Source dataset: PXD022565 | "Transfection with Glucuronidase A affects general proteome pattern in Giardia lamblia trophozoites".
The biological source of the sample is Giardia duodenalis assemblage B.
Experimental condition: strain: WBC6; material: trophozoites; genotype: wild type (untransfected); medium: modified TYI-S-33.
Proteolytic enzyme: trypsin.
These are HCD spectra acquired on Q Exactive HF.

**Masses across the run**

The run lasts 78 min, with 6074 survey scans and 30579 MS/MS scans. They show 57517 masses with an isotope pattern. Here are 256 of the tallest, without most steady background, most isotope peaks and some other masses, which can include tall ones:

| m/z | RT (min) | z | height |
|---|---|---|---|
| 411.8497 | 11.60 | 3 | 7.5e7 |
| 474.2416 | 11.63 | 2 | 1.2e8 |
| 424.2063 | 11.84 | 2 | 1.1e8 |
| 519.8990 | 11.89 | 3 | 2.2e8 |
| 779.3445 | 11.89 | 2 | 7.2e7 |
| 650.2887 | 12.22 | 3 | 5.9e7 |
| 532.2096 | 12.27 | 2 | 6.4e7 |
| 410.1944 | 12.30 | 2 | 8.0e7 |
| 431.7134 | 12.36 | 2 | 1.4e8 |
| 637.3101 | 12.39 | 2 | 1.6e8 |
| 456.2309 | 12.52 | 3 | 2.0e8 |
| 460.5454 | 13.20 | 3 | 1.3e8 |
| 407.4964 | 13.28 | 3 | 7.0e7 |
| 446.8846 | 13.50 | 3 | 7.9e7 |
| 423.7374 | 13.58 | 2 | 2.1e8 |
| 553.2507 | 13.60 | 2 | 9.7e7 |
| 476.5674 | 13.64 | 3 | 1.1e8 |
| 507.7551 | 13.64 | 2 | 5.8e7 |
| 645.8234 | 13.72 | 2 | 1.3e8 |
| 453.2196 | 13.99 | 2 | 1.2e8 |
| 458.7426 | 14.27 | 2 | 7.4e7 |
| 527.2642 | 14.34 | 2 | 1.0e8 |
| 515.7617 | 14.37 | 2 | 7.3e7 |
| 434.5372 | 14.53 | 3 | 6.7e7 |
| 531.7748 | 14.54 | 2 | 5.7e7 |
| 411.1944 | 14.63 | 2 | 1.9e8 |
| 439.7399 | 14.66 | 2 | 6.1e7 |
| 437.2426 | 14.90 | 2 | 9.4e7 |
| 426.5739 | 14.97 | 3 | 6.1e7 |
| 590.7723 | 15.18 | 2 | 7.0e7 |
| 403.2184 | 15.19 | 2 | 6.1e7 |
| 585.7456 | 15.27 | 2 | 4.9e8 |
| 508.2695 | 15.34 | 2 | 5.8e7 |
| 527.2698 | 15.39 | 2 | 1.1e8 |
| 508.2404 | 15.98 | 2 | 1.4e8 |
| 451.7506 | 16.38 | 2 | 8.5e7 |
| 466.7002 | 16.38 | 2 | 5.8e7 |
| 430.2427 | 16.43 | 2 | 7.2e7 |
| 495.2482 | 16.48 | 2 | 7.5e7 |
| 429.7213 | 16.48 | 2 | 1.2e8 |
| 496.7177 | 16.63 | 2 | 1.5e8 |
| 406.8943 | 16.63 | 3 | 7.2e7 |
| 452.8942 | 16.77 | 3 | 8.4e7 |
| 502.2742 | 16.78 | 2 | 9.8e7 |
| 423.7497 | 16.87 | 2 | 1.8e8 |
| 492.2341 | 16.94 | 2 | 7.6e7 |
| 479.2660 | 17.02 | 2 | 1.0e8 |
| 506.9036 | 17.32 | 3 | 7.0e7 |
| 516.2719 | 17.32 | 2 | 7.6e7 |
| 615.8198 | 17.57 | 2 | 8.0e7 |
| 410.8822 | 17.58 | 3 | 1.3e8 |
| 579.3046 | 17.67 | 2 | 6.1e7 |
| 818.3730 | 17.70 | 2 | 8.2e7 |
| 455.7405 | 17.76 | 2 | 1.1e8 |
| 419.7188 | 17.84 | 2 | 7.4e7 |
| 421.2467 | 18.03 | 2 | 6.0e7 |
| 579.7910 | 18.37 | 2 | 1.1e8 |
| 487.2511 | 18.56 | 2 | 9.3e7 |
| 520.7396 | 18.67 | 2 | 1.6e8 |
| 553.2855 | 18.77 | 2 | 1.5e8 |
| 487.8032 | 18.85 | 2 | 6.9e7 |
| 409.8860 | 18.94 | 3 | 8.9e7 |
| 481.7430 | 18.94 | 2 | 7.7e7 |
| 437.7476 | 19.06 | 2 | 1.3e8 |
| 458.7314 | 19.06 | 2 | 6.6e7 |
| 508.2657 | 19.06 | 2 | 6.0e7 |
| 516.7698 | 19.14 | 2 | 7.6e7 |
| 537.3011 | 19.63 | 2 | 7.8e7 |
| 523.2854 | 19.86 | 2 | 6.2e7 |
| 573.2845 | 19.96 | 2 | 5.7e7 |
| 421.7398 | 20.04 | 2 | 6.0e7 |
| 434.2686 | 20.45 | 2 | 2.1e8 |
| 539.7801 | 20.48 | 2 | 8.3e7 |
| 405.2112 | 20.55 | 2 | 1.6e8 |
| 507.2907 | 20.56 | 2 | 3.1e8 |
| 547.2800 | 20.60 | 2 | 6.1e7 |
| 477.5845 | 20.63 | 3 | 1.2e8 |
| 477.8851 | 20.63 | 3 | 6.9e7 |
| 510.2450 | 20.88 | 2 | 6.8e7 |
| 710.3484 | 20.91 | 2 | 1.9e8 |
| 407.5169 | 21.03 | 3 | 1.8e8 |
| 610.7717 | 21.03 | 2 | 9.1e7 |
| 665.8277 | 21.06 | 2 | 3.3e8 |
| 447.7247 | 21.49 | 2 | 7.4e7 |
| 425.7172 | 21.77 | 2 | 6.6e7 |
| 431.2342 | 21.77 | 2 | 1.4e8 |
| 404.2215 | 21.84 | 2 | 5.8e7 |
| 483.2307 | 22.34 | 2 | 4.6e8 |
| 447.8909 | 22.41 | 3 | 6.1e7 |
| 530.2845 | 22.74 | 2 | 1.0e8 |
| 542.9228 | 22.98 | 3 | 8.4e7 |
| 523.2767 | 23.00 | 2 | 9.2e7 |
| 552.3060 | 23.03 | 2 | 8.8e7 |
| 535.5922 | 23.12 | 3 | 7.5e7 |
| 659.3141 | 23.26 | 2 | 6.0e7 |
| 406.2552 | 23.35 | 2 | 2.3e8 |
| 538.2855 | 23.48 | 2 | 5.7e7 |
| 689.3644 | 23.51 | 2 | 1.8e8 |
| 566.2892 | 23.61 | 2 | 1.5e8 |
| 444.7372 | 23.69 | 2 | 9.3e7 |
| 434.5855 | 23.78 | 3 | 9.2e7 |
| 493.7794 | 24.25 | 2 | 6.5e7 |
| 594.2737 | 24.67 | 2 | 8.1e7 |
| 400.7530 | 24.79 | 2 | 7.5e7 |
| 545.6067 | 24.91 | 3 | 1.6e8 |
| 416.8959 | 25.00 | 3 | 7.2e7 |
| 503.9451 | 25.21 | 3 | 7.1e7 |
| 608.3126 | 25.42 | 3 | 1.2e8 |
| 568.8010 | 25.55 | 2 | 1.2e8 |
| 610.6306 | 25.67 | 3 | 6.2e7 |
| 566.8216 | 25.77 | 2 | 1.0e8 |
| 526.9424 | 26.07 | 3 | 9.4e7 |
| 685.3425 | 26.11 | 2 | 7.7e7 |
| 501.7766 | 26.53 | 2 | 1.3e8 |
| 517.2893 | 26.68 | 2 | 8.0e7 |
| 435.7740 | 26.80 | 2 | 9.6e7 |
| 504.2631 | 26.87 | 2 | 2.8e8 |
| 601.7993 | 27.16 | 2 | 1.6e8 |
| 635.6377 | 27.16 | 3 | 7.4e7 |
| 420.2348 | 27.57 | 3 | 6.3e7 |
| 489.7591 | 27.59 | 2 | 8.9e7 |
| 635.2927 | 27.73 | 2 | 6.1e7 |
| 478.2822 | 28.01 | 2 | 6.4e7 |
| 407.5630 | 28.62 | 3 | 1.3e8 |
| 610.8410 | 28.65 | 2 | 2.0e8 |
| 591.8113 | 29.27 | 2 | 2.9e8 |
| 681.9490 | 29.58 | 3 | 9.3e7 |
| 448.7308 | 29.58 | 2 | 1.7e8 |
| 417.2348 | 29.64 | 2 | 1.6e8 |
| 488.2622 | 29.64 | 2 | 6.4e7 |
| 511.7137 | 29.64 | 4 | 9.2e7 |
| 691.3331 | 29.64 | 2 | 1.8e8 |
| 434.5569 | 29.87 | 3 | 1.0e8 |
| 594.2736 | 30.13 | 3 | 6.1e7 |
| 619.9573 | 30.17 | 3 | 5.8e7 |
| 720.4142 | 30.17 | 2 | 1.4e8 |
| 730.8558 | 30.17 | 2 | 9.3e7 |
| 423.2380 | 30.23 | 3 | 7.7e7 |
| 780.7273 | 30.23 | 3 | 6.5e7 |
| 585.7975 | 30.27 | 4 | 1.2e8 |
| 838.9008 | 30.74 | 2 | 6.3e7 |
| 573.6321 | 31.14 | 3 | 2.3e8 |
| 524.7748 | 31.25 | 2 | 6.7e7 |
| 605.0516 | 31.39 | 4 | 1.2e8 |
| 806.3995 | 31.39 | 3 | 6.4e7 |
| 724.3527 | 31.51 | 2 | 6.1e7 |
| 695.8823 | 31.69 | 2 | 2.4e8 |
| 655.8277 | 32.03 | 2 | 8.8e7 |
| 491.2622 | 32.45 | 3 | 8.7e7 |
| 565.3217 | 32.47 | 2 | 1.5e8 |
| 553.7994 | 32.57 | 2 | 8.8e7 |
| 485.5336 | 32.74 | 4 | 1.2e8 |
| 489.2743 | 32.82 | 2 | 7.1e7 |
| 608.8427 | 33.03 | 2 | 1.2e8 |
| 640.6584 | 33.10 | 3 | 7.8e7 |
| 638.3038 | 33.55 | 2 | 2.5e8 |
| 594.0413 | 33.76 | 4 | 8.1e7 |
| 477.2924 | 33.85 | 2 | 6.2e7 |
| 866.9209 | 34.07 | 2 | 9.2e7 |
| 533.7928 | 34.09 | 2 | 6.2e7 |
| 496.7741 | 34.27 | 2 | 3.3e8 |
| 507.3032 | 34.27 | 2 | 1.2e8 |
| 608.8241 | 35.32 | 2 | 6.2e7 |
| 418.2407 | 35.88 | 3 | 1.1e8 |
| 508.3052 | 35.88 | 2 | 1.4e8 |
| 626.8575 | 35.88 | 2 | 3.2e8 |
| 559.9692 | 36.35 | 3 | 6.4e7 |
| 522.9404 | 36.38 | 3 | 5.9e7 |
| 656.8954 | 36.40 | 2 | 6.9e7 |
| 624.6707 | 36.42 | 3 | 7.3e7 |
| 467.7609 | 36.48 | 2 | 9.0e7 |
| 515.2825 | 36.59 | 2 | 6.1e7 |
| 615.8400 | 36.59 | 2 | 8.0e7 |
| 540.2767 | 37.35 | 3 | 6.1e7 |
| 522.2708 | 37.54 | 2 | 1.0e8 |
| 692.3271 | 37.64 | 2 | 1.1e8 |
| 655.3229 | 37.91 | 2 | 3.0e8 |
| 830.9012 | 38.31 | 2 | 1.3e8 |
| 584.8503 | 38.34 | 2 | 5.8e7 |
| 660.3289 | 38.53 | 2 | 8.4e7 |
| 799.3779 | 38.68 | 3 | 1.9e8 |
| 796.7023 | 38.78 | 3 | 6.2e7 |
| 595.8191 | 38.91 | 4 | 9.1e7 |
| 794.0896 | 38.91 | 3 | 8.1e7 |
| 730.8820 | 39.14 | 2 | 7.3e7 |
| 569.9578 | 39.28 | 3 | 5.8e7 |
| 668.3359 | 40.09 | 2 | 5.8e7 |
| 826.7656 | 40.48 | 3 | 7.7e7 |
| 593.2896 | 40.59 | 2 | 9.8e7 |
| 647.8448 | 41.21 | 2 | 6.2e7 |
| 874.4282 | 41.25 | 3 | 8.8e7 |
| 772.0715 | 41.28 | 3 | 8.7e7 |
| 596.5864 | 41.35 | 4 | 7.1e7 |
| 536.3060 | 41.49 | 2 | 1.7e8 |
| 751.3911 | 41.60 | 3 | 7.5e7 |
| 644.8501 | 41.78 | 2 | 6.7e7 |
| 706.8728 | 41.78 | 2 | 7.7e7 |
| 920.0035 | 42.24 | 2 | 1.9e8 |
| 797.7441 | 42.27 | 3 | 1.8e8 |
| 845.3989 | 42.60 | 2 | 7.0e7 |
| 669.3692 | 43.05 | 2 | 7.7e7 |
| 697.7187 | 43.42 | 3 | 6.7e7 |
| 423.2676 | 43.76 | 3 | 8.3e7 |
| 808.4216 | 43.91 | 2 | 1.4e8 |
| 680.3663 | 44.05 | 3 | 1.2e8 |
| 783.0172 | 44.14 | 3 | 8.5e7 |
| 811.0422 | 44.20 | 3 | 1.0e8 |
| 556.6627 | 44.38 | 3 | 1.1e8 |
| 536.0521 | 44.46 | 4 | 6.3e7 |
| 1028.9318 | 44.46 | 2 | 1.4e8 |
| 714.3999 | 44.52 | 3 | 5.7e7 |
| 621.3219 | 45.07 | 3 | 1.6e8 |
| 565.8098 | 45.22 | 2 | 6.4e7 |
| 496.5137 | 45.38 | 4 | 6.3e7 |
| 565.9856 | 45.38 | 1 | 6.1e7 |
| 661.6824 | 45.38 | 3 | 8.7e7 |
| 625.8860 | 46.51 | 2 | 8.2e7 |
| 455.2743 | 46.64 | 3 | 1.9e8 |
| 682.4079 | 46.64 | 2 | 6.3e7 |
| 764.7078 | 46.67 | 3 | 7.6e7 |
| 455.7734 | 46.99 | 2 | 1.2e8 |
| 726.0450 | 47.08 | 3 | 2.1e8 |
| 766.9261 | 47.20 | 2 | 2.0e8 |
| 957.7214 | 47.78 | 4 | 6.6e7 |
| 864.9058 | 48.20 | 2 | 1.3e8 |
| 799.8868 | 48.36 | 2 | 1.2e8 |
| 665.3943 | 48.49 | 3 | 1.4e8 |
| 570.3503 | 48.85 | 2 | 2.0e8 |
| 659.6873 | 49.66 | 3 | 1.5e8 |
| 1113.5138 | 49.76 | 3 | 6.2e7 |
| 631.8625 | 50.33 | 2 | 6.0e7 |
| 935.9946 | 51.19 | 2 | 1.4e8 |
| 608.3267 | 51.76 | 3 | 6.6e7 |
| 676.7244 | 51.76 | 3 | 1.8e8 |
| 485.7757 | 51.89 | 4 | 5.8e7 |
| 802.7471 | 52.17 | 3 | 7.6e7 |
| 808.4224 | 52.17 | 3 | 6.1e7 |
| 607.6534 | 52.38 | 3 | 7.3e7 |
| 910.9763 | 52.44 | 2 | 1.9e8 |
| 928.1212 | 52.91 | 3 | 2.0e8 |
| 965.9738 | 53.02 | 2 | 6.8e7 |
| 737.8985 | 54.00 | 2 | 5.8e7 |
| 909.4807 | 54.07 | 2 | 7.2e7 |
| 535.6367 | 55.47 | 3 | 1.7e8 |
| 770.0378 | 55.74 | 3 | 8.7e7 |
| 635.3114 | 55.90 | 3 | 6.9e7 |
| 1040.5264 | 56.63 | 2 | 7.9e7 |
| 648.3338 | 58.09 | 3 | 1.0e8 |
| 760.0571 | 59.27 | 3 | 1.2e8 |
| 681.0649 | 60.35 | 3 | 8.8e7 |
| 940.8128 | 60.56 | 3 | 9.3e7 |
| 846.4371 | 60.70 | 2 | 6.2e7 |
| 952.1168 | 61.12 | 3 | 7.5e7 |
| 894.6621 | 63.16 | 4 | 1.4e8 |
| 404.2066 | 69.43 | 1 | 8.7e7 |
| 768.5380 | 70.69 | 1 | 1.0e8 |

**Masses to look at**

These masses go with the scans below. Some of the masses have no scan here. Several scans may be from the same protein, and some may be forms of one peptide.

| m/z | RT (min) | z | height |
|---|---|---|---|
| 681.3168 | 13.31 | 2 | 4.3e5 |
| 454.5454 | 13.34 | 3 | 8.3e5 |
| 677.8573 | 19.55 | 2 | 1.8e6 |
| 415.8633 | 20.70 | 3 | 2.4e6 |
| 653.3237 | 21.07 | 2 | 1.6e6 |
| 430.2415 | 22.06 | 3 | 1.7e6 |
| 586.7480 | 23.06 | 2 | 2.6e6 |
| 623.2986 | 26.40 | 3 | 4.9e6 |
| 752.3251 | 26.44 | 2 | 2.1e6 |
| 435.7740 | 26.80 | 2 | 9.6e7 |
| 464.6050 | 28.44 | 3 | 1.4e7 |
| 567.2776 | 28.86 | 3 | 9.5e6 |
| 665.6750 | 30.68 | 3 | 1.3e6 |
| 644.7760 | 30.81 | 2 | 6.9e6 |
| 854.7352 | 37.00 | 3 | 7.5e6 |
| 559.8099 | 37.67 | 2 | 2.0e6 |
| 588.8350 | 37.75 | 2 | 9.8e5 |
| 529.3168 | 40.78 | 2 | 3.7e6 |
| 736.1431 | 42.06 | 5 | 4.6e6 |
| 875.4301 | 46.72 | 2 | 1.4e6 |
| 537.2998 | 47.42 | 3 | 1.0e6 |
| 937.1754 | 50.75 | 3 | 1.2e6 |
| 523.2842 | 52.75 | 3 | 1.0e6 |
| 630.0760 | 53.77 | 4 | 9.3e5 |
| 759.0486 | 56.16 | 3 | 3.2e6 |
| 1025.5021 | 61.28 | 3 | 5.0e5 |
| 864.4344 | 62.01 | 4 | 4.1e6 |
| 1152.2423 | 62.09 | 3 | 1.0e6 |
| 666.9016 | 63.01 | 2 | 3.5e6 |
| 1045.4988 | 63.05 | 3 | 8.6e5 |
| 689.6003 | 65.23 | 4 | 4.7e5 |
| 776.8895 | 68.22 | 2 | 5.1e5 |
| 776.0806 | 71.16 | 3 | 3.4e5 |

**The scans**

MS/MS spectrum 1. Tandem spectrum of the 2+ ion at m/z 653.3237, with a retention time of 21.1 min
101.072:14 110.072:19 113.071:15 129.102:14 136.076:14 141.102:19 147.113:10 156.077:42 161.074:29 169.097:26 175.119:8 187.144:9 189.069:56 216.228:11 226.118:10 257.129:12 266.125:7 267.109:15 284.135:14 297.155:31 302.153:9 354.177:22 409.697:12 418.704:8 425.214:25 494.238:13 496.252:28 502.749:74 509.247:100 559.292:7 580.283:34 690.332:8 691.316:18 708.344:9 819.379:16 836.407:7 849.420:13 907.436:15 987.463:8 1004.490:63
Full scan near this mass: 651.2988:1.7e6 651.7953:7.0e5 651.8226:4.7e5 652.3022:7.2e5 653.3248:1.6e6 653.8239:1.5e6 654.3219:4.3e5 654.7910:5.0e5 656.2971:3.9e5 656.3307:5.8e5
Peptide: GMIPAQQAPQQH (confidence 99%)
Matched peaks: 101.07 imm(Q); 110.07 imm(H); 141.10 int. PA-28; 156.08 y1; 161.07 a2; 169.10 int. PA; 189.07 b2; 226.12 int. PQ; 266.13 y2-18; 267.11 y2-17; 284.14 y2; 297.16 int. PAQ; 302.15 b3; 354.18 int. PQQ; 418.70 y7^2; 425.21 int. PAQQ; 494.24 y9-17^2; 496.25 int. PAQQA; 502.75 y9^2; 509.25 y4; 559.29 y10^2; 580.28 y5; 691.32 y6-17; 708.34 y6; 819.38 y7-17; 836.41 y7; 907.44 y8; 987.46 y9-17; 1004.49 y9

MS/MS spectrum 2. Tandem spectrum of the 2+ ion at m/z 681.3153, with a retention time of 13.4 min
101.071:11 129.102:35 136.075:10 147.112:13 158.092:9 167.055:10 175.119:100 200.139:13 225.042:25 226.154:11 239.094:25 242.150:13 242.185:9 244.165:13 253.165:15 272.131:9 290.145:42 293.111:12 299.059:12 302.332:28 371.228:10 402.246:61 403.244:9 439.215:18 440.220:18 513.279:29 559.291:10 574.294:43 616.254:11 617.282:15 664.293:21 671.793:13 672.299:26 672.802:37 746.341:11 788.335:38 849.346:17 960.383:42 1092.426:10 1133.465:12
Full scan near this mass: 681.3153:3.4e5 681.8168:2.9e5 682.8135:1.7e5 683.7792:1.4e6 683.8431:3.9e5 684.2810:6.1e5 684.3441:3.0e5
Peptide: LRQDC(cam)DGDINR (confidence 99%)
Matched peaks: 101.07 imm(Q); 158.09 y1-17; 175.12 y1; 253.17 b2-17; 402.25 y3; 513.28 b4; 574.29 y5; 616.25 y10-17^2; 672.80 precursor-17^2; 788.34 b6; 849.35 y7; 960.38 b8

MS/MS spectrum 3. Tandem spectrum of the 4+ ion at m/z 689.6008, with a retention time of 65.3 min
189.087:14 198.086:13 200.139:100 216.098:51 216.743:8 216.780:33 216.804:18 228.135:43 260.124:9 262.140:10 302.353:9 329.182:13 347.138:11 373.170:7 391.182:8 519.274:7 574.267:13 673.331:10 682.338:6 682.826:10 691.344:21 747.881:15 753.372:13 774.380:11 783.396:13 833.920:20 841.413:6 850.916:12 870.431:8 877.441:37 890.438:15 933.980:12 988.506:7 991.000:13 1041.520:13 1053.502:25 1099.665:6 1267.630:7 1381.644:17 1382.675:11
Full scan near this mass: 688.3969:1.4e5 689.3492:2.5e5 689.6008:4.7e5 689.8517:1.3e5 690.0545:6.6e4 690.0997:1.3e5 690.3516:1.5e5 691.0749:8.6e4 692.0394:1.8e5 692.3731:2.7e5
Peptide: NISQMVTNLSTAINTIYHAYKEDK picked at isotope +1 (confidence 99%)
Source protein: Uncharacterized protein (QR46_2888, A0A132NSS6)
Matched peaks: 189.09 int. ST; 198.09 int. SQ-18; 200.14 a2; 216.10 int. SQ; 228.14 b2; 260.12 int. STA; 262.14 y2; 329.18 int. ISQ; 347.14 int. SQM; 373.17 y3-18; 391.18 y3; 519.27 y4; 574.27 b5; 673.33 b6; 682.34 y5; 682.83 y11-17^2; 691.34 y11^2; 747.88 y12^2; 753.37 y6; 774.38 b7; 783.40 y13^2; 833.92 y14^2; 877.44 y15^2; 890.44 y7; 933.98 y16^2; 991.00 y17^2; 1041.52 y18^2; 1053.50 y8; 1267.63 y10

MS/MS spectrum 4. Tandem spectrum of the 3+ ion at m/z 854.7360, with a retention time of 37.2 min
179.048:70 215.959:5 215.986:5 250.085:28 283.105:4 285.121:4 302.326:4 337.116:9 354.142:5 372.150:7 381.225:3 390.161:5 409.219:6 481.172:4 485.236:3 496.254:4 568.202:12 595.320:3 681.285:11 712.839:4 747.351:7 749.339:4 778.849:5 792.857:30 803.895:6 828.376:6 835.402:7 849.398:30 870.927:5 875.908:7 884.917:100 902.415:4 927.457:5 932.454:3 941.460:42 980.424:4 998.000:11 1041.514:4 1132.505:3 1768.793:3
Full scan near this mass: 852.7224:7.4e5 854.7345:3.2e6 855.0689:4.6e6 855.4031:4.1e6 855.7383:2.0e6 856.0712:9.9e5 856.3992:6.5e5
Peptide: ISAHSVSQVDRDEC(cam)IAILSGSSAC(cam) (confidence 99%)
Matched peaks: 179.05 y1; 250.09 y2; 337.12 y3; 381.23 a4; 409.22 b4; 481.17 y5; 496.25 b5; 568.20 y6; 595.32 b6; 681.29 y7; 712.84 b13^2; 792.86 b14^2; 849.40 b15^2; 875.91 b16-18^2; 884.92 b16^2; 932.45 b17-18^2; 941.46 b17^2; 998.00 b18^2; 1041.51 b19^2

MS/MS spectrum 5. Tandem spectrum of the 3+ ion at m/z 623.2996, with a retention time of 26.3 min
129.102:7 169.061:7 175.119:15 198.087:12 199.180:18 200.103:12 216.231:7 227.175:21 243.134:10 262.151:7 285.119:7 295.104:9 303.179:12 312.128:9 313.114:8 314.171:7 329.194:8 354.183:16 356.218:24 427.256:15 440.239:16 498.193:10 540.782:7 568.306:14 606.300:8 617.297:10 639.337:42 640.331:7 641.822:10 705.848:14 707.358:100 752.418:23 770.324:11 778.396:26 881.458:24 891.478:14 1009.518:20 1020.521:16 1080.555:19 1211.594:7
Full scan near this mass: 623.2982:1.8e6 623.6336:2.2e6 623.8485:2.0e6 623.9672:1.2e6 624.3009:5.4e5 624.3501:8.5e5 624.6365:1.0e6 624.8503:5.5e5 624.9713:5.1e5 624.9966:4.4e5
Peptide: QGGSQGAAMAQEIAQHQR (confidence 99%)
Matched peaks: 169.06 b2-17; 175.12 y1; 200.10 int. AQ; 243.13 int. EI; 303.18 y2; 312.13 b4-18; 313.11 b4-17; 314.17 int. EIA; 440.24 y3; 498.19 b6-17; 540.78 y9^2; 606.30 y10^2; 617.30 precursor-18^3; 639.34 y5; 641.82 y11^2; 705.85 y13^2; 752.42 y6; 770.32 b9-18; 881.46 y7; 1009.52 y8; 1080.56 y9; 1211.59 y10
Further peaks fit a co-eluting peptide: LLELAPGSHPGR, charge 2, m/z 623.85; its peaks: 227.18 b2; 329.19 y3; 356.22 b3; 707.36 y7; 778.40 y8; 891.48 y9; 1020.52 y10

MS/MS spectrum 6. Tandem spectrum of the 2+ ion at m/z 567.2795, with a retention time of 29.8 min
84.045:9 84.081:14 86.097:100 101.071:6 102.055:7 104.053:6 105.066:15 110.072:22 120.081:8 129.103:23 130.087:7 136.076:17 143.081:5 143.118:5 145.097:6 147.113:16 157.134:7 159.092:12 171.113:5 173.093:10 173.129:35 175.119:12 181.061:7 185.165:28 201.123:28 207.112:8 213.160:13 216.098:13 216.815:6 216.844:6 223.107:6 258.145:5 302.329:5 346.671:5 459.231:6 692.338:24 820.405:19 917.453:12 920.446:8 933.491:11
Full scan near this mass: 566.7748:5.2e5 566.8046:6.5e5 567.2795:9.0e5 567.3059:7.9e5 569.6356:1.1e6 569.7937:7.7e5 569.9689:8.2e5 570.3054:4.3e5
Peptide: SQPEMGWAVK picked at isotope +1 (confidence 60%)
Matched peaks: 84.05 imm(E-18); 84.08 imm(K-17); 101.07 imm(Q); 102.06 imm(E); 104.05 imm(M); 129.10 y1-18; 130.09 y1-17; 147.11 y1; 159.09 imm(W); 216.10 b2; 459.23 y8^2; 820.41 y7; 917.45 y8

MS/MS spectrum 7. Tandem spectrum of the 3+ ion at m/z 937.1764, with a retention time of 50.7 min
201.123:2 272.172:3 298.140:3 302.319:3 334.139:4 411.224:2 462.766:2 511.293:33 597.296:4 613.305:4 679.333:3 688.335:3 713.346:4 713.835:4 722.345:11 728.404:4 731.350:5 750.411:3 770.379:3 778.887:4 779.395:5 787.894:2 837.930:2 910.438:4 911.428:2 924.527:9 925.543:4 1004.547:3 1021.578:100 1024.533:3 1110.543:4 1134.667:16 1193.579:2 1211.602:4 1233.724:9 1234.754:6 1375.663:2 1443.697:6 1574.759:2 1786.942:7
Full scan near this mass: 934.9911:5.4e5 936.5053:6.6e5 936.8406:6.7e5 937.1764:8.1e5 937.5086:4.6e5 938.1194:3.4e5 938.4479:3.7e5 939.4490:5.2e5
Peptide: GNDGLRPAELSTYSIVLPPVSAGAGIPR picked at isotope +2 (confidence 90%)
Matched peaks: 201.12 int. LS; 272.17 y2; 298.14 int. PAE; 411.22 int. PAEL; 462.77 y10^2; 511.29 y11^2; 597.30 b12-18^2; 613.31 b6; 722.35 b14-18^2; 728.40 y8; 731.35 b14^2; 778.89 b15-18^2; 779.40 b15-18^2 M+1; 787.89 b15^2; 910.44 b9; 924.53 y10; 1004.55 y11-17; 1021.58 y11; 1110.54 b11; 1134.67 y12; 1193.58 b12-18; 1211.60 b12; 1233.72 y13; 1443.70 b14-18; 1786.94 b17

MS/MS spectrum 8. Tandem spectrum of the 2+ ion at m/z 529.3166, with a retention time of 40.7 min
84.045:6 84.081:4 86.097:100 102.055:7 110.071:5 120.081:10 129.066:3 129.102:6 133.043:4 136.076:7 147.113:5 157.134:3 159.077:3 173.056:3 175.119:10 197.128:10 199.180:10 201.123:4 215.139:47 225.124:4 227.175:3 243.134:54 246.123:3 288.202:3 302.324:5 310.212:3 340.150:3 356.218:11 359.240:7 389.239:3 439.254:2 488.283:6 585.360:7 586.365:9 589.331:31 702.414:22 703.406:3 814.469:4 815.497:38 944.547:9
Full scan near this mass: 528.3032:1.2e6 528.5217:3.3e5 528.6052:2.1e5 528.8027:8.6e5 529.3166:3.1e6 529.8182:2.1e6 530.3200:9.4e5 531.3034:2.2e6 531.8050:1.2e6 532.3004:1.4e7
Peptide: IELITEALR (confidence 99%)
Matched peaks: 84.05 imm(E-18); 86.10 imm(L/I); 102.06 imm(E); 175.12 y1; 199.18 int. LI-28; 215.14 a2; 225.12 b2-18; 227.18 int. LI; 243.13 b2; 288.20 y2; 356.22 b3; 359.24 y3; 488.28 y4; 589.33 y5; 702.41 y6; 815.50 y7; 944.55 y8

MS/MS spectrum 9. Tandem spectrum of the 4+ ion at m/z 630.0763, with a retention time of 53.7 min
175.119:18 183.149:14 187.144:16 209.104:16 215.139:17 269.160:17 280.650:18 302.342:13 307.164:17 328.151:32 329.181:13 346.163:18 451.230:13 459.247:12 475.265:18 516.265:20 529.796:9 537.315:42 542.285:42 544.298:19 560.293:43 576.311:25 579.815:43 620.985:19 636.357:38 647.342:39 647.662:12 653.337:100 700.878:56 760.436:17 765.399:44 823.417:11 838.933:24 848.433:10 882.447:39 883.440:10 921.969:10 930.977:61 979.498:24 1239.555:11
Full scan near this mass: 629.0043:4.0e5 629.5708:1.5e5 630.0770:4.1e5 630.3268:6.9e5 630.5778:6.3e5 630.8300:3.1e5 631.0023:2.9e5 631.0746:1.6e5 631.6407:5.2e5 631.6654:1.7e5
Peptide: HAHITPPSFEEIASALREEINR (confidence 99%)
Matched peaks: 175.12 y1; 187.14 int. IT-28; 209.10 b2; 215.14 int. IT; 280.65 b5^2; 328.15 b3-18; 329.18 b6^2; 346.16 b3; 459.25 b4; 542.29 b5-18; 544.30 y9^2; 560.29 b5; 579.82 y10^2; 620.99 y16^3; 636.36 y11^2; 653.34 y17^3; 700.88 y12^2; 765.40 y13^2; 823.42 b8-18; 838.93 y14^2; 882.45 y15^2; 921.97 y16-18^2; 930.98 y16^2; 979.50 y17^2

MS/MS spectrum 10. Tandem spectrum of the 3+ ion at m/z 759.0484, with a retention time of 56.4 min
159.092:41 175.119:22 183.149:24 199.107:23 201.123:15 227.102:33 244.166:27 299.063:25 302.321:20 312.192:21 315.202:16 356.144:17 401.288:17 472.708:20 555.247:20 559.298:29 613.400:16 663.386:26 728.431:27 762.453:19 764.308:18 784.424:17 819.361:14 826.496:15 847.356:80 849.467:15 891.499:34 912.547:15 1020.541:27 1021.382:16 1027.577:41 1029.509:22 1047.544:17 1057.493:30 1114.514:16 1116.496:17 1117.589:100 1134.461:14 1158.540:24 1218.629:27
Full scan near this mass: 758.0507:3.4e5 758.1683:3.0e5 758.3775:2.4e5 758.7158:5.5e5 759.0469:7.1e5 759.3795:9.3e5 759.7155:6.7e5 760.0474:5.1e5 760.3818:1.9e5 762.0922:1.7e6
Peptide: GRPEDYEPITPEEVFDIIR (confidence 99%)
Matched peaks: 175.12 y1; 199.11 int. TP; 227.10 int. PE; 312.19 int. PIT; 356.14 int. PEE; 401.29 y3; 472.71 b8^2; 555.25 b5; 559.30 y9^2; 663.39 y5; 762.45 y6; 819.36 a7; 847.36 b7; 891.50 y7; 1020.54 y8; 1057.49 b9; 1117.59 y9; 1158.54 b10; 1218.63 y10

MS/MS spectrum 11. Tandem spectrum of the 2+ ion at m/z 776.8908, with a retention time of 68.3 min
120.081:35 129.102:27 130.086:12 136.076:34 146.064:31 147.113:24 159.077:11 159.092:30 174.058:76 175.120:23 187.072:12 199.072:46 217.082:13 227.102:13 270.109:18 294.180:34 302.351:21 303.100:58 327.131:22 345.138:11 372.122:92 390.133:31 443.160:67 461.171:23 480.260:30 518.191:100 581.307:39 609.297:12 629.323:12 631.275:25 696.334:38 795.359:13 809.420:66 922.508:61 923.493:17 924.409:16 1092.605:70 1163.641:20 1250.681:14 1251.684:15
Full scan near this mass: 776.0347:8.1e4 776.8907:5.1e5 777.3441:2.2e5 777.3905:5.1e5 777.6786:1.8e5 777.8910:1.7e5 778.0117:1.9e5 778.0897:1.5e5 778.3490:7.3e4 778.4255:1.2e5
Peptide: (ac)-MESAGLLIDTWFK (confidence 99%)
Matched peaks: 120.08 imm(F); 129.10 y1-18; 130.09 y1-17; 146.06 a1; 147.11 y1; 159.08 int. SA; 159.09 imm(W); 174.06 b1; 199.07 int. ES-18; 217.08 int. ES; 294.18 y2; 303.10 b2; 345.14 int. ESAG; 372.12 b3-18; 390.13 b3; 443.16 b4-18; 461.17 b4; 480.26 y3; 518.19 b5; 581.31 y4; 631.28 b6; 696.33 y5; 809.42 y6; 922.51 y7; 1092.61 y9; 1163.64 y10; 1250.68 y11; 1251.68 y11 M+1

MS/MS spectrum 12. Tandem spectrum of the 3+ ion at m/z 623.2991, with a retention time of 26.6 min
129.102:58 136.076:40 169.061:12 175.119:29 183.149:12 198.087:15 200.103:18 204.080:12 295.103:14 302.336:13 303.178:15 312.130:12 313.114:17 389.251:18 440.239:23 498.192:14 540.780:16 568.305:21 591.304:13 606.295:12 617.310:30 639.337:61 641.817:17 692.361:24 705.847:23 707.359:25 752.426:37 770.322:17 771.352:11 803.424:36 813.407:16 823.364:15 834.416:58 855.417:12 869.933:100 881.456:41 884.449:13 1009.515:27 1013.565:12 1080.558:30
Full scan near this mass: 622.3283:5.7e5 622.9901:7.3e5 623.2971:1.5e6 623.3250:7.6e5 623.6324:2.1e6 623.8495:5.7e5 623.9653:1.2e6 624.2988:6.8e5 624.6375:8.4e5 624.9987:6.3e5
The same precursor as scan 5 and at about the same time. The peaks in common include scan 5's y6, y7, y8, y9, y9^2, y10^2, y11^2 and y13^2.
Peptide: QGGSQGAAMAQEIAQHQR (confidence 99%)
Matched peaks: 169.06 b2-17; 175.12 y1; 200.10 int. AQ; 303.18 y2; 312.13 b4-18; 313.11 b4-17; 440.24 y3; 498.19 b6-17; 540.78 y9^2; 568.31 y4; 606.30 y10^2; 639.34 y5; 641.82 y11^2; 705.85 y13^2; 752.43 y6; 770.32 b9-18; 813.41 y15^2; 881.46 y7; 1009.52 y8; 1080.56 y9

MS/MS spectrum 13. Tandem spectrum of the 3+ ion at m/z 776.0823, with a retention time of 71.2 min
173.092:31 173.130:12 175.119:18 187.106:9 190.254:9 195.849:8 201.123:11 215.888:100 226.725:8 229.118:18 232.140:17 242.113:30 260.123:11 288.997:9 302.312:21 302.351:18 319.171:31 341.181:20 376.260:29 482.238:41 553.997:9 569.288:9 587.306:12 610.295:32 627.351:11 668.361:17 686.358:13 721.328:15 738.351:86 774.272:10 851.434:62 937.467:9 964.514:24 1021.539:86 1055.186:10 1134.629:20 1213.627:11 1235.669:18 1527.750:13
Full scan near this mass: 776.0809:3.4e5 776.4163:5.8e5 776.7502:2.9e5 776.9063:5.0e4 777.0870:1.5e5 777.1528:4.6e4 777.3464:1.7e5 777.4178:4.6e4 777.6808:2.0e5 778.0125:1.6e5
Peptide: TASVVEVLYETLGLLQQYSGR (confidence 99%)
Matched peaks: 173.09 b2; 175.12 y1; 187.11 int. SV; 201.12 int. VE-28; 229.12 int. VE; 232.14 y2; 242.11 b3-18; 260.12 b3; 319.17 y3; 341.18 b4-18; 482.24 y4; 569.29 b6-18; 587.31 b6; 610.30 y5; 668.36 b7-18; 721.33 y6-17; 738.35 y6; 851.43 y7; 964.51 y8; 1021.54 y9; 1134.63 y10; 1235.67 y11

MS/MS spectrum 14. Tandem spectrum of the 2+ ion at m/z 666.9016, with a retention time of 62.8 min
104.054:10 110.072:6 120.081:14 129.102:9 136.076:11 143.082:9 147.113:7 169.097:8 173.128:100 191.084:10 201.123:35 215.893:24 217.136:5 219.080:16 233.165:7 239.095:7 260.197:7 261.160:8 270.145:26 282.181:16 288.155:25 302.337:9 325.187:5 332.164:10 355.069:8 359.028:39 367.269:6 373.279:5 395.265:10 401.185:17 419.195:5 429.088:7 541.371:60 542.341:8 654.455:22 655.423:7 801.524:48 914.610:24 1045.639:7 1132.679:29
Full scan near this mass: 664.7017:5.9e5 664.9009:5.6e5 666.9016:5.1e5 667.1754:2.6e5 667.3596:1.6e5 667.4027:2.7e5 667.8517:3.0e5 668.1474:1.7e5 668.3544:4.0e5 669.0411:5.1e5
Peptide: SISMLFLPALLK (confidence 99%)
Matched peaks: 104.05 imm(M); 120.08 imm(F); 129.10 y1-18; 147.11 y1; 169.10 int. PA; 173.13 a2; 191.08 int. SM-28; 201.12 b2; 219.08 int. SM; 233.17 int. LF-28; 260.20 y2; 261.16 int. LF; 270.15 b3-18; 282.18 int. LPA; 288.16 b3; 332.16 int. ISM; 373.28 y3; 395.27 int. LPAL; 401.19 b4-18; 419.20 b4; 541.37 y5; 654.46 y6; 801.52 y7; 914.61 y8; 1045.64 y9; 1132.68 y10

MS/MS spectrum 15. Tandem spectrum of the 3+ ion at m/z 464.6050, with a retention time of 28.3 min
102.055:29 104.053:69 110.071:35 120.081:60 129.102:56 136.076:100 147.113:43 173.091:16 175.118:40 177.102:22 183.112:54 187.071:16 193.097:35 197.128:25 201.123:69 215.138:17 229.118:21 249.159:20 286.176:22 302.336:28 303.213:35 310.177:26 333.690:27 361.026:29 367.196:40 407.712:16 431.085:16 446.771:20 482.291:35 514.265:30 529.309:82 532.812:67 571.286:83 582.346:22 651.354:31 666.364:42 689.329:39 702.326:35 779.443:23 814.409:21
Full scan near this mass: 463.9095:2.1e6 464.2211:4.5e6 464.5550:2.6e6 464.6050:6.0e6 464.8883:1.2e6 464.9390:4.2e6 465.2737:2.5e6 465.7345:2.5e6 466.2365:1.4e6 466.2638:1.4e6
Peptide: EVVTALLHPEKR (confidence 99%)
Matched peaks: 102.06 a1; 110.07 imm(H); 175.12 y1; 201.12 a2; 229.12 b2; 286.18 int. TAL; 303.21 y2; 310.18 b3-18; 333.69 y5^2; 446.77 y7^2; 482.29 y8^2; 529.31 y4; 532.81 y9^2; 582.35 y10^2; 666.36 y5; 779.44 y6
Further peaks fit a co-eluting peptide: KLC(cam)TGEMGFGYK, charge 3, m/z 464.22; its peaks: 147.11 y1; 367.20 y3; 514.27 y4; 571.29 y5; 689.33 b6; 702.33 y6

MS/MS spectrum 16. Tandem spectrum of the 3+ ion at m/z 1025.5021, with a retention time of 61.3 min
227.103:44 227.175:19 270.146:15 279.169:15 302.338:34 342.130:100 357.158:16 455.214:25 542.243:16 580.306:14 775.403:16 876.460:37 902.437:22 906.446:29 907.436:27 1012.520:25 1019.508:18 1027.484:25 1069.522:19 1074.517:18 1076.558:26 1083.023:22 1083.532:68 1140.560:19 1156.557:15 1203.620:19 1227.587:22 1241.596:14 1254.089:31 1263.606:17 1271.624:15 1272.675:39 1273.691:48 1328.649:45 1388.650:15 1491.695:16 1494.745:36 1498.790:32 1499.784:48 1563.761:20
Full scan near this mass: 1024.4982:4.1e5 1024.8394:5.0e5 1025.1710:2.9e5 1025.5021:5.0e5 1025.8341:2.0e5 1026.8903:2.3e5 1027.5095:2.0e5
Peptide: DKQSMQAITDKFNVTTENLPEDLSSLF picked at isotope +3 (confidence 45%) / DKQSMQAITDKFN(deam)VTTENLPEDLSSLF picked at isotope +2 (confidence 10%) / DKQSMQAITDKFNVTTEN(deam)LPEDLSSLF picked at isotope +2 (confidence 5%)
Matched peaks for the first candidate: 227.10 b2-17; 279.17 y2; 902.44 b8; 907.44 y8; 1074.52 b19-17^2; 1083.02 b19^2; 1083.53 b19^2 M+1; 1263.61 y11; 1388.65 b25-17^2

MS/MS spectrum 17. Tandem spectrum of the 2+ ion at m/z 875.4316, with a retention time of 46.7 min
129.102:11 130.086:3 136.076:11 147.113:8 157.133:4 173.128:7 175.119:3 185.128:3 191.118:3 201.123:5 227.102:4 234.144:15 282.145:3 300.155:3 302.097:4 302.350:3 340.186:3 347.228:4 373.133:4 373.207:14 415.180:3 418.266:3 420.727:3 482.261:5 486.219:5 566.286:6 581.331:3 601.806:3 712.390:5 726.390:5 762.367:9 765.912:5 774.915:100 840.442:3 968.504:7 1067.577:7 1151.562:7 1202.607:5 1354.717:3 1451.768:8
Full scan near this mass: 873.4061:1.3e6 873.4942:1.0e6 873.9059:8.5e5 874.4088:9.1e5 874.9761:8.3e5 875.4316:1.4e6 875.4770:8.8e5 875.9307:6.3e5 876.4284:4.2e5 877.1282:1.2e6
Peptide: ALDDAIFEYPEIPEK (confidence 99%)
Source protein: Uncharacterized protein (QR46_2888, A0A132NSS6)
Matched peaks: 129.10 y1-18; 130.09 y1-17; 136.08 imm(Y); 147.11 y1; 157.13 a2; 185.13 b2; 282.15 b3-18; 300.16 b3; 302.10 int. DDA; 340.19 int. PEI; 373.21 y3; 415.18 b4; 486.22 b5; 712.39 y6; 1151.56 y9

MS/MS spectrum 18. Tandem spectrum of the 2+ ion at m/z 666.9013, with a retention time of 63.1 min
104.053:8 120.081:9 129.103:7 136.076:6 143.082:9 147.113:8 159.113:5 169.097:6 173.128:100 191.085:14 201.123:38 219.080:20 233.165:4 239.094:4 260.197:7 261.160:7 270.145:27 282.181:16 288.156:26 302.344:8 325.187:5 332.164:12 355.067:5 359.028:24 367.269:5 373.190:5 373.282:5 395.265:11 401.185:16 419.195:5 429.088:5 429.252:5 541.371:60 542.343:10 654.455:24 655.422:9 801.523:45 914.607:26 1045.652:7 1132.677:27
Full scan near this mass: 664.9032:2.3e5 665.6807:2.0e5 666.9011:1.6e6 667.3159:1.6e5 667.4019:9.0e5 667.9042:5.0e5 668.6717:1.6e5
The same precursor as scan 14 and at about the same time. Recurring here: scan 14's y2, y3, y5, y6, y7, y8, y9 and y10.
Peptide: SISMLFLPALLK (confidence 99%)
Matched peaks: 104.05 imm(M); 120.08 imm(F); 129.10 y1-18; 147.11 y1; 169.10 int. PA; 173.13 a2; 191.09 int. SM-28; 201.12 b2; 219.08 int. SM; 233.17 int. LF-28; 260.20 y2; 261.16 int. LF; 270.15 b3-18; 282.18 int. LPA; 288.16 b3; 332.16 int. ISM; 373.28 y3; 395.27 int. LPAL; 401.19 b4-18; 419.20 b4; 429.25 int. FLPA; 541.37 y5; 654.46 y6; 801.52 y7; 914.61 y8; 1045.65 y9; 1132.68 y10

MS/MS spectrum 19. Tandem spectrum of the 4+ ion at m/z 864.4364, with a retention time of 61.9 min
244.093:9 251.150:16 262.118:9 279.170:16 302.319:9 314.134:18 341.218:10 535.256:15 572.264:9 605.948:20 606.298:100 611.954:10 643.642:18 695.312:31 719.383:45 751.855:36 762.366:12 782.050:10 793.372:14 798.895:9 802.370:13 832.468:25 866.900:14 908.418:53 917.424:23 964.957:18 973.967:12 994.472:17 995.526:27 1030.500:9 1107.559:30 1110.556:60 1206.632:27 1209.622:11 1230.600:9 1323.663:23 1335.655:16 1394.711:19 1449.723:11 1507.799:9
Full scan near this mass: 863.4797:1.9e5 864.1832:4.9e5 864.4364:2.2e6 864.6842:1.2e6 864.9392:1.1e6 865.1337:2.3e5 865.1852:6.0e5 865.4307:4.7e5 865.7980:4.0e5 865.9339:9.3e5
Peptide: HISWTHPESGEQITETILANVDYILPNGYR picked at isotope +1 (confidence 99%)
Matched peaks: 251.15 b2; 314.13 int. PES; 535.26 b14^3; 606.30 y5; 611.95 b16^3; 695.31 b12^2; 719.38 y6; 751.86 b13^2; 762.37 b6; 782.05 b21^3; 793.37 b14-18^2; 802.37 b14^2; 832.47 y7; 866.90 b15^2; 908.42 b16-18^2; 917.42 b16^2; 964.96 b17-18^2; 973.97 b17^2; 995.53 y8; 1030.50 b18^2; 1110.56 y9; 1209.62 y10; 1323.66 y11; 1394.71 y12; 1507.80 y13

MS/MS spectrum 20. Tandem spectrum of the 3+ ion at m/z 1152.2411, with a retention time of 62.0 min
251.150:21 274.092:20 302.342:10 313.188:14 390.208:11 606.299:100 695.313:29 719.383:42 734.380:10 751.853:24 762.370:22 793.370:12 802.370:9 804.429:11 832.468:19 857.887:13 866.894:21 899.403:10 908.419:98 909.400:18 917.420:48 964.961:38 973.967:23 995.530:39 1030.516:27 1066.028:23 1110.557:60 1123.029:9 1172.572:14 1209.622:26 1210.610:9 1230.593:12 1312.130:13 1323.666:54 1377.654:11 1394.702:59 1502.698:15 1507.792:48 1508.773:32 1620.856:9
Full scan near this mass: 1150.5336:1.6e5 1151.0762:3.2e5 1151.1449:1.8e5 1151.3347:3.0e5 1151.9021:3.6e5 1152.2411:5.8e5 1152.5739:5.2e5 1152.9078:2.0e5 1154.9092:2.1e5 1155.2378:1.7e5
Peptide: HISWTHPESGEQITETILANVDYILPNGYR picked at isotope +1 (confidence 99%)
Matched peaks: 251.15 b2; 606.30 y5; 695.31 b12^2; 719.38 y6; 751.85 b13^2; 762.37 b6; 793.37 b14-18^2; 802.37 b14^2; 832.47 y7; 857.89 b15-18^2; 866.89 b15^2; 908.42 b16-18^2; 917.42 b16^2; 964.96 b17-18^2; 973.97 b17^2; 995.53 y8; 1030.52 b18^2; 1066.03 b19^2; 1110.56 y9; 1172.57 b21^2; 1209.62 y10; 1323.67 y11; 1394.70 y12; 1502.70 b13; 1507.79 y13; 1620.86 y14

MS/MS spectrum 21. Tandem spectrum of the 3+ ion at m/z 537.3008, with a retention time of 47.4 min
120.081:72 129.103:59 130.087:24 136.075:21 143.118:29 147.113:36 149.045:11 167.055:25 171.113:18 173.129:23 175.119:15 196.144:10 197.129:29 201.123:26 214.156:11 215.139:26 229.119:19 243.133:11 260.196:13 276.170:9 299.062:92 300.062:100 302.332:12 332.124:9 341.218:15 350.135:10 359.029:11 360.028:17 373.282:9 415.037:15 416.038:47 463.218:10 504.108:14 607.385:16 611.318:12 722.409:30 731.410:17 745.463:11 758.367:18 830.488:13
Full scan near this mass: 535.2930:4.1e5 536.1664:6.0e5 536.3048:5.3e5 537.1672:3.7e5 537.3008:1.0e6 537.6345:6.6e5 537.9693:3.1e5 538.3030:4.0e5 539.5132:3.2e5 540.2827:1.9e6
Peptide: QLFKEEIDSFLIK (confidence 90%)
Source protein: Uncharacterized protein (QR46_2888, A0A132NSS6)
Matched peaks: 120.08 imm(F); 129.10 y1-18; 130.09 y1-17; 147.11 y1; 214.16 a2; 260.20 y2; 332.12 int. DSF-18; 350.14 int. DSF; 373.28 y3; 463.22 int. IDSF; 607.39 y5; 722.41 y6; 758.37 b6-17

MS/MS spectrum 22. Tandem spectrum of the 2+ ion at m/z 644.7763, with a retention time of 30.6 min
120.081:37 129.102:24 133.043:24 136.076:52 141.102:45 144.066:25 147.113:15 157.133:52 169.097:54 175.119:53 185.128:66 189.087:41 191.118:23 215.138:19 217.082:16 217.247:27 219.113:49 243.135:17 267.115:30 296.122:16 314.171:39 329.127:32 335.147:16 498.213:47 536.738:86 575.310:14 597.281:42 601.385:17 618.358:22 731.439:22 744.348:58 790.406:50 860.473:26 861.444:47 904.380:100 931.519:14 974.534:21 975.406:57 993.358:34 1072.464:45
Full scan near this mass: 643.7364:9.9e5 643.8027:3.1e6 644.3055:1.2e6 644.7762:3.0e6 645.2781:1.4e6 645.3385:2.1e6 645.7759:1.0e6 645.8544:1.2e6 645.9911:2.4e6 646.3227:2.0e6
Peptide: DTPAC(cam)FVYC(cam)R (confidence 99%)
Matched peaks: 120.08 imm(F); 133.04 imm(C(cam)); 136.08 imm(Y); 141.10 int. PA-28; 169.10 int. PA; 175.12 y1; 189.09 a2; 217.08 b2; 296.12 b3-18; 329.13 int. PAC(cam); 335.15 y2; 498.21 y3; 536.74 y8^2; 597.28 y4; 744.35 y5; 904.38 y6; 1072.46 y8

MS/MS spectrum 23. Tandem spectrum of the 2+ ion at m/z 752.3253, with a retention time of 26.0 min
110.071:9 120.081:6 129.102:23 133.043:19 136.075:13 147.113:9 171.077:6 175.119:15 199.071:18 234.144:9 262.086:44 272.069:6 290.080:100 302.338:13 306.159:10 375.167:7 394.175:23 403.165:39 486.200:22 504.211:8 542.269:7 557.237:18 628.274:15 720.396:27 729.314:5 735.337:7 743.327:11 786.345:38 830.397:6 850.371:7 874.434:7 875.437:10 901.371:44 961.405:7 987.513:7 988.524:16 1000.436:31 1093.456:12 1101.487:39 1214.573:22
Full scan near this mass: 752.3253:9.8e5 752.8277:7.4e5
Peptide: C(cam)ELTVDGTAYC(cam)SK (confidence 99%)
Matched peaks: 129.10 y1-18; 133.04 a1; 136.08 imm(Y); 147.11 y1; 234.14 y2; 262.09 a2; 272.07 b2-18; 290.08 b2; 375.17 a3; 394.18 y3; 403.17 b3; 486.20 b4-18; 504.21 b4; 557.24 y4; 628.27 y5; 743.33 precursor-18^2; 786.35 y7; 901.37 y8; 1000.44 y9; 1101.49 y10; 1214.57 y11

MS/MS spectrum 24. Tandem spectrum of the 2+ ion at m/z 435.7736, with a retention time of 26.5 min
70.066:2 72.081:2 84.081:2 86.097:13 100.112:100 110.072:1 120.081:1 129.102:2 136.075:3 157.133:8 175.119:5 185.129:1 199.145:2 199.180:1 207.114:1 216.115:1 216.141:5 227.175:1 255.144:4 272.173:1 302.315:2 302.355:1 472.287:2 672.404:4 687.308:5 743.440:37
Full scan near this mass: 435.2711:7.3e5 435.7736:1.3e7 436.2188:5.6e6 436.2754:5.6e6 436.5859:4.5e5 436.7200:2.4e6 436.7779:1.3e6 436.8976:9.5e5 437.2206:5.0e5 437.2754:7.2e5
Peptide: TVVVPISR (confidence 90%)
Matched peaks: 70.07 imm(P); 72.08 imm(V); 86.10 imm(L/I); 175.12 y1; 472.29 y4

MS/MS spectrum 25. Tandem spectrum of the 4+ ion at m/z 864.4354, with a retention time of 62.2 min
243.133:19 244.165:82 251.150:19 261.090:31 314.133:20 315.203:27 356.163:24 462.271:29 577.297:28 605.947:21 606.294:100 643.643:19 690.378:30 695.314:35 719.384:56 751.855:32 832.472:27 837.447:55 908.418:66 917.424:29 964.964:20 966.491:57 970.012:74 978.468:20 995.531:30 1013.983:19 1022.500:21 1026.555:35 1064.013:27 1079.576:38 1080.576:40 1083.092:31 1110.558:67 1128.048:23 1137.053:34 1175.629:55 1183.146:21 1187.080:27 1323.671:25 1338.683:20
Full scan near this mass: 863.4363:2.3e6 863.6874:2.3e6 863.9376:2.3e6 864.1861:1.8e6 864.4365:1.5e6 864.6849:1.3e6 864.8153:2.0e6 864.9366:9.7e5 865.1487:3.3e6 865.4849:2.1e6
Peptide: HISWTHPESGEQITETILANVDYILPNGYR picked at isotope +1 (confidence 90%)
Matched peaks: 251.15 b2; 314.13 int. PES; 606.29 y5; 695.31 b12^2; 719.38 y6; 751.86 b13^2; 832.47 y7; 908.42 b16-18^2; 917.42 b16^2; 964.96 b17-18^2; 995.53 y8; 1110.56 y9; 1323.67 y11

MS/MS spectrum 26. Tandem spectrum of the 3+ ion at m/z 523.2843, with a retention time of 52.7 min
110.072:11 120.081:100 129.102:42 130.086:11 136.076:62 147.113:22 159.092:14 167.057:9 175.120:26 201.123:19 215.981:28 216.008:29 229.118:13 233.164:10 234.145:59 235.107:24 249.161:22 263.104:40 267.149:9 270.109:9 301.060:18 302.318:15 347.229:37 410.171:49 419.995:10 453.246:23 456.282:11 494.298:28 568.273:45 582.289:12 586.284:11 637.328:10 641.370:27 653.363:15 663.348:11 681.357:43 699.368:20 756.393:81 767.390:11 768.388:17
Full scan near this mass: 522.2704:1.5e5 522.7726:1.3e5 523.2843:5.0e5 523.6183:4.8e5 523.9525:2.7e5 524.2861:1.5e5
Peptide: ENKVDLIDFFISK (confidence 99%)
Matched peaks: 120.08 imm(F); 129.10 y1-18; 130.09 y1-17; 147.11 y1; 201.12 int. IS; 229.12 int. DL; 234.15 y2; 235.11 int. DF-28; 263.10 int. DF; 347.23 y3; 410.17 int. DFF; 453.25 b4-18; 456.28 int. KVDL; 494.30 y4; 568.27 b5-18; 586.28 b5; 641.37 y5; 681.36 b6-18; 699.37 b6; 756.39 y6

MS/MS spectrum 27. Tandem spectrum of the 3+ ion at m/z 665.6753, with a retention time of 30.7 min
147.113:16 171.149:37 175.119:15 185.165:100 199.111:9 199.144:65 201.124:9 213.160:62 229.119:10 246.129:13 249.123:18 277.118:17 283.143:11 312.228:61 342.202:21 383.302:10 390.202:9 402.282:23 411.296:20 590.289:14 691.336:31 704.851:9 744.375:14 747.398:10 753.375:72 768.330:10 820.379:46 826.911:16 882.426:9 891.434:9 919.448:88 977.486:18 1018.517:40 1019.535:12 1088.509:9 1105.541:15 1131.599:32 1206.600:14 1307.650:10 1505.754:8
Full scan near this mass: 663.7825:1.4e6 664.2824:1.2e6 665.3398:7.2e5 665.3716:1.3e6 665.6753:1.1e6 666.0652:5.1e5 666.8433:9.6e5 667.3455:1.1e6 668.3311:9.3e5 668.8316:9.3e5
Peptide: unknown
A peptide near this m/z would explain some peaks: VVLVVETAQESR, charge 2, m/z 665.37; its peaks: 175.12 y1; 199.14 b2; 312.23 b3; 411.30 b4; 590.29 y5; 691.34 y6; 820.38 y7; 919.45 y8; 1018.52 y9; 1131.60 y10

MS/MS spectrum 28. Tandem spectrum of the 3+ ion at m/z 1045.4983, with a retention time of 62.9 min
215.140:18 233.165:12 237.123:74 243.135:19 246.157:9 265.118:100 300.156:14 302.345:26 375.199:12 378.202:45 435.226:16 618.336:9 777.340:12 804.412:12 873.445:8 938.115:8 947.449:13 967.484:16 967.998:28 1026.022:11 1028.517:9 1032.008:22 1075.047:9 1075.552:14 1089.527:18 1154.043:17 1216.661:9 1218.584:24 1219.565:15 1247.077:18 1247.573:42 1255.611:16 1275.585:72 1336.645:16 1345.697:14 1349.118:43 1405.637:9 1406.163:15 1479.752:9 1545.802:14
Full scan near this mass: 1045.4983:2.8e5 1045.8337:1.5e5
Peptide: LEGYYNDMVDLEFTVENGKLWMLQAR (confidence 90%)
Matched peaks: 215.14 a2; 243.14 b2; 246.16 y2; 300.16 b3; 618.34 y5; 804.41 y6; 968.00 y16^2; 1075.05 y18^2; 1075.55 y18^2 M+1; 1216.66 y10; 1336.65 y22^2; 1345.70 y11; 1545.80 y13

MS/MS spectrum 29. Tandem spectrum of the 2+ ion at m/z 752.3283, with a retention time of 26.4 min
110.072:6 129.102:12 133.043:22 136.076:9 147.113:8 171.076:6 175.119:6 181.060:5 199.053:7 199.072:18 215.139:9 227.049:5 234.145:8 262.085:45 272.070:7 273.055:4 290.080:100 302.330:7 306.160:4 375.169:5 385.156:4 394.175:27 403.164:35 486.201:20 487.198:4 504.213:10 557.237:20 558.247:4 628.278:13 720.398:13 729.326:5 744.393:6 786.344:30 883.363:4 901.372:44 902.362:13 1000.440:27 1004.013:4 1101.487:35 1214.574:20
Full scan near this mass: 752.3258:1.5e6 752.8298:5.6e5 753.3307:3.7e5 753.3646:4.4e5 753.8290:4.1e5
The same precursor as scan 23 and at about the same time. The peaks in common include that scan's y3, y4, y5, y7, y8, y9, y10 and y11.
Peptide: C(cam)ELTVDGTAYC(cam)SK (confidence 99%)
Matched peaks: 129.10 y1-18; 133.04 a1; 136.08 imm(Y); 147.11 y1; 215.14 int. LT; 234.15 y2; 262.09 a2; 272.07 b2-18; 290.08 b2; 375.17 a3; 385.16 b3-18; 394.18 y3; 403.16 b3; 486.20 b4-18; 504.21 b4; 557.24 y4; 628.28 y5; 729.33 y6; 786.34 y7; 883.36 y8-18; 901.37 y8; 1000.44 y9; 1101.49 y10; 1214.57 y11

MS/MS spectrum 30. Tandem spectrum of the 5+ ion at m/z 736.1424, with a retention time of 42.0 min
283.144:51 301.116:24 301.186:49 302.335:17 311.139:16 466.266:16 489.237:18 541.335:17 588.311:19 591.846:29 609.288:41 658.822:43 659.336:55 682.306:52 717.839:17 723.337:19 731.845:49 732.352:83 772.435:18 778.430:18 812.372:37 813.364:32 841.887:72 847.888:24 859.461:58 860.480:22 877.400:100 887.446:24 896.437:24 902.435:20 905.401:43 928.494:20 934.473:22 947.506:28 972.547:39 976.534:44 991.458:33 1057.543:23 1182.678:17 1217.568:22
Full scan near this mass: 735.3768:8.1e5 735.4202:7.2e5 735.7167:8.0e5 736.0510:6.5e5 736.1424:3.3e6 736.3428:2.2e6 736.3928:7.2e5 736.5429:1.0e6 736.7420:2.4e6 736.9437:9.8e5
Peptide: DGQQVVYHNHNAVYGAIDAC(cam)FVNTDHHFTFAK picked at isotope +1 (confidence 90%)
Matched peaks: 301.12 b3; 466.27 y4; 609.29 y10^2; 658.82 y11^2; 682.31 b12^2; 723.34 b13-17^2; 731.85 b13^2; 732.35 y12^2; 812.37 y13^2; 813.36 b14^2; 841.89 b15^2; 847.89 y14^2; 877.40 b16^2; 887.45 y7; 905.40 y15^2; 991.46 b18^2; 1217.57 y10

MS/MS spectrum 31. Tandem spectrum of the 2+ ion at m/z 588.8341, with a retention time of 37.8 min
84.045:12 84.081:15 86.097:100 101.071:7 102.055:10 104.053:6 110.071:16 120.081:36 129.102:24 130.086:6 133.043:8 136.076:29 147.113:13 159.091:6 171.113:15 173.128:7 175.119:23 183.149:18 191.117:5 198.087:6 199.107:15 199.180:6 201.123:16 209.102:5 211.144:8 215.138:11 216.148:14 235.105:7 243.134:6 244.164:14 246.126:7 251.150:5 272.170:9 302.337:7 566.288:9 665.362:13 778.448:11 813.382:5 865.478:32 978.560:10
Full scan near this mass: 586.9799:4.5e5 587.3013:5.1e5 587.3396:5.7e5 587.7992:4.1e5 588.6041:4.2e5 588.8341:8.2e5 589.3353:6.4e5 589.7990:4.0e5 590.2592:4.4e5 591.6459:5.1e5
Peptide: TPISLVVYER (confidence 99%)
Matched peaks: 84.05 imm(E-18); 86.10 imm(L/I); 102.06 imm(E); 136.08 imm(Y); 171.11 a2; 173.13 int. IS-28; 175.12 y1; 183.15 int. PI-28; 199.11 b2; 201.12 int. IS; 211.14 int. PI; 566.29 y4; 665.36 y5; 778.45 y6; 865.48 y7; 978.56 y8

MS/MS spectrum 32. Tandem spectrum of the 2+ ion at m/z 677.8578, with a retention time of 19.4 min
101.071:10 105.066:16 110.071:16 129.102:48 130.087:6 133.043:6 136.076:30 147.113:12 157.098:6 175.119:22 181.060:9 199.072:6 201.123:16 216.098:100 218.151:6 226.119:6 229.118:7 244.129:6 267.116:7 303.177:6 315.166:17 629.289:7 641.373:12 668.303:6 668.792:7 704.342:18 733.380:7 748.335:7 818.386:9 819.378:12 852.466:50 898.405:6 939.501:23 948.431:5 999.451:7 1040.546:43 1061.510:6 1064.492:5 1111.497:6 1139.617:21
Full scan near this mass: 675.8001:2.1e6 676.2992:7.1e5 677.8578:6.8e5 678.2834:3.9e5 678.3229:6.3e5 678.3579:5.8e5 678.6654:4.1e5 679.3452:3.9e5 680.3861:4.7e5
Peptide: SQVTSPNPQLQR (confidence 99%)
Matched peaks: 101.07 imm(Q); 175.12 y1; 199.07 b2-17; 201.12 int. VT; 216.10 b2; 226.12 int. PQ; 303.18 y2; 315.17 b3; 641.37 y5; 852.47 y7; 939.50 y8; 1040.55 y9; 1139.62 y10

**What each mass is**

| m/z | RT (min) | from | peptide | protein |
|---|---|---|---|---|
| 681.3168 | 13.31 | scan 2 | LRQDC(cam)DGDINR | - |
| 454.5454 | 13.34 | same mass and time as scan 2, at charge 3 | LRQDC(cam)DGDINR | - |
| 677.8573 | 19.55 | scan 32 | SQVTSPNPQLQR | - |
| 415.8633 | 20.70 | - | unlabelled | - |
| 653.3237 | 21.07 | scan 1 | GMIPAQQAPQQH | - |
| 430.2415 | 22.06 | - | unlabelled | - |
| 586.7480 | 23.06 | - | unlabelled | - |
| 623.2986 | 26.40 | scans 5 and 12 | QGGSQGAAMAQEIAQHQR | - |
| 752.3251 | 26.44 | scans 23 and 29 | C(cam)ELTVDGTAYC(cam)SK | - |
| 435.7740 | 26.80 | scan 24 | TVVVPISR | - |
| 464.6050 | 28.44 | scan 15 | EVVTALLHPEKR | - |
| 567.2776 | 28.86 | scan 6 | SQPEMGWAVK picked at isotope +1 (uncertain) | - |
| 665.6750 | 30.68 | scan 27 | unlabelled | - |
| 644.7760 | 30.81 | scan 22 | DTPAC(cam)FVYC(cam)R | - |
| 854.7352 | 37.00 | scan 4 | ISAHSVSQVDRDEC(cam)IAILSGSSAC(cam) | - |
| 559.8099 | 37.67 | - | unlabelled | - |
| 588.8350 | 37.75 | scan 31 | TPISLVVYER | - |
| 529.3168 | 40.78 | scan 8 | IELITEALR | - |
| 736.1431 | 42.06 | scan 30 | DGQQVVYHNHNAVYGAIDAC(cam)FVNTDHHFTFAK picked at isotope +1 | - |
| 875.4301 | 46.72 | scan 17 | ALDDAIFEYPEIPEK | Uncharacterized protein (A0A132NSS6) |
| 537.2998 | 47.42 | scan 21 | QLFKEEIDSFLIK | Uncharacterized protein (A0A132NSS6) |
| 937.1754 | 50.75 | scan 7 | GNDGLRPAELSTYSIVLPPVSAGAGIPR picked at isotope +2 | - |
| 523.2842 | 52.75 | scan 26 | ENKVDLIDFFISK | - |
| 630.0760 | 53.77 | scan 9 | HAHITPPSFEEIASALREEINR | - |
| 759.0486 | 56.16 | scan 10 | GRPEDYEPITPEEVFDIIR | - |
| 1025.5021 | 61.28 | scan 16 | DKQSMQAITDKFNVTTENLPEDLSSLF picked at isotope +3 (only a guess) | - |
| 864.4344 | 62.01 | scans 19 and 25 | HISWTHPESGEQITETILANVDYILPNGYR picked at isotope +1 | - |
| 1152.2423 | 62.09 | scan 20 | HISWTHPESGEQITETILANVDYILPNGYR picked at isotope +1 | - |
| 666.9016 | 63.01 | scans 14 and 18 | SISMLFLPALLK | - |
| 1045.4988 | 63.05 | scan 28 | LEGYYNDMVDLEFTVENGKLWMLQAR | - |
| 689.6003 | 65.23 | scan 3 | NISQMVTNLSTAINTIYHAYKEDK picked at isotope +1 | Uncharacterized protein (A0A132NSS6) |
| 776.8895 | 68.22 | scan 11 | (ac)-MESAGLLIDTWFK | - |
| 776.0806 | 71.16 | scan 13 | TASVVEVLYETLGLLQQYSGR | - |

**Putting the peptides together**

- Scans 3, 17 and 21: 3 peptides of Uncharacterized protein (QR46_2888, A0A132NSS6). These scans cover residues 378-401, 459-473 and 499-511 of its 1215 residues.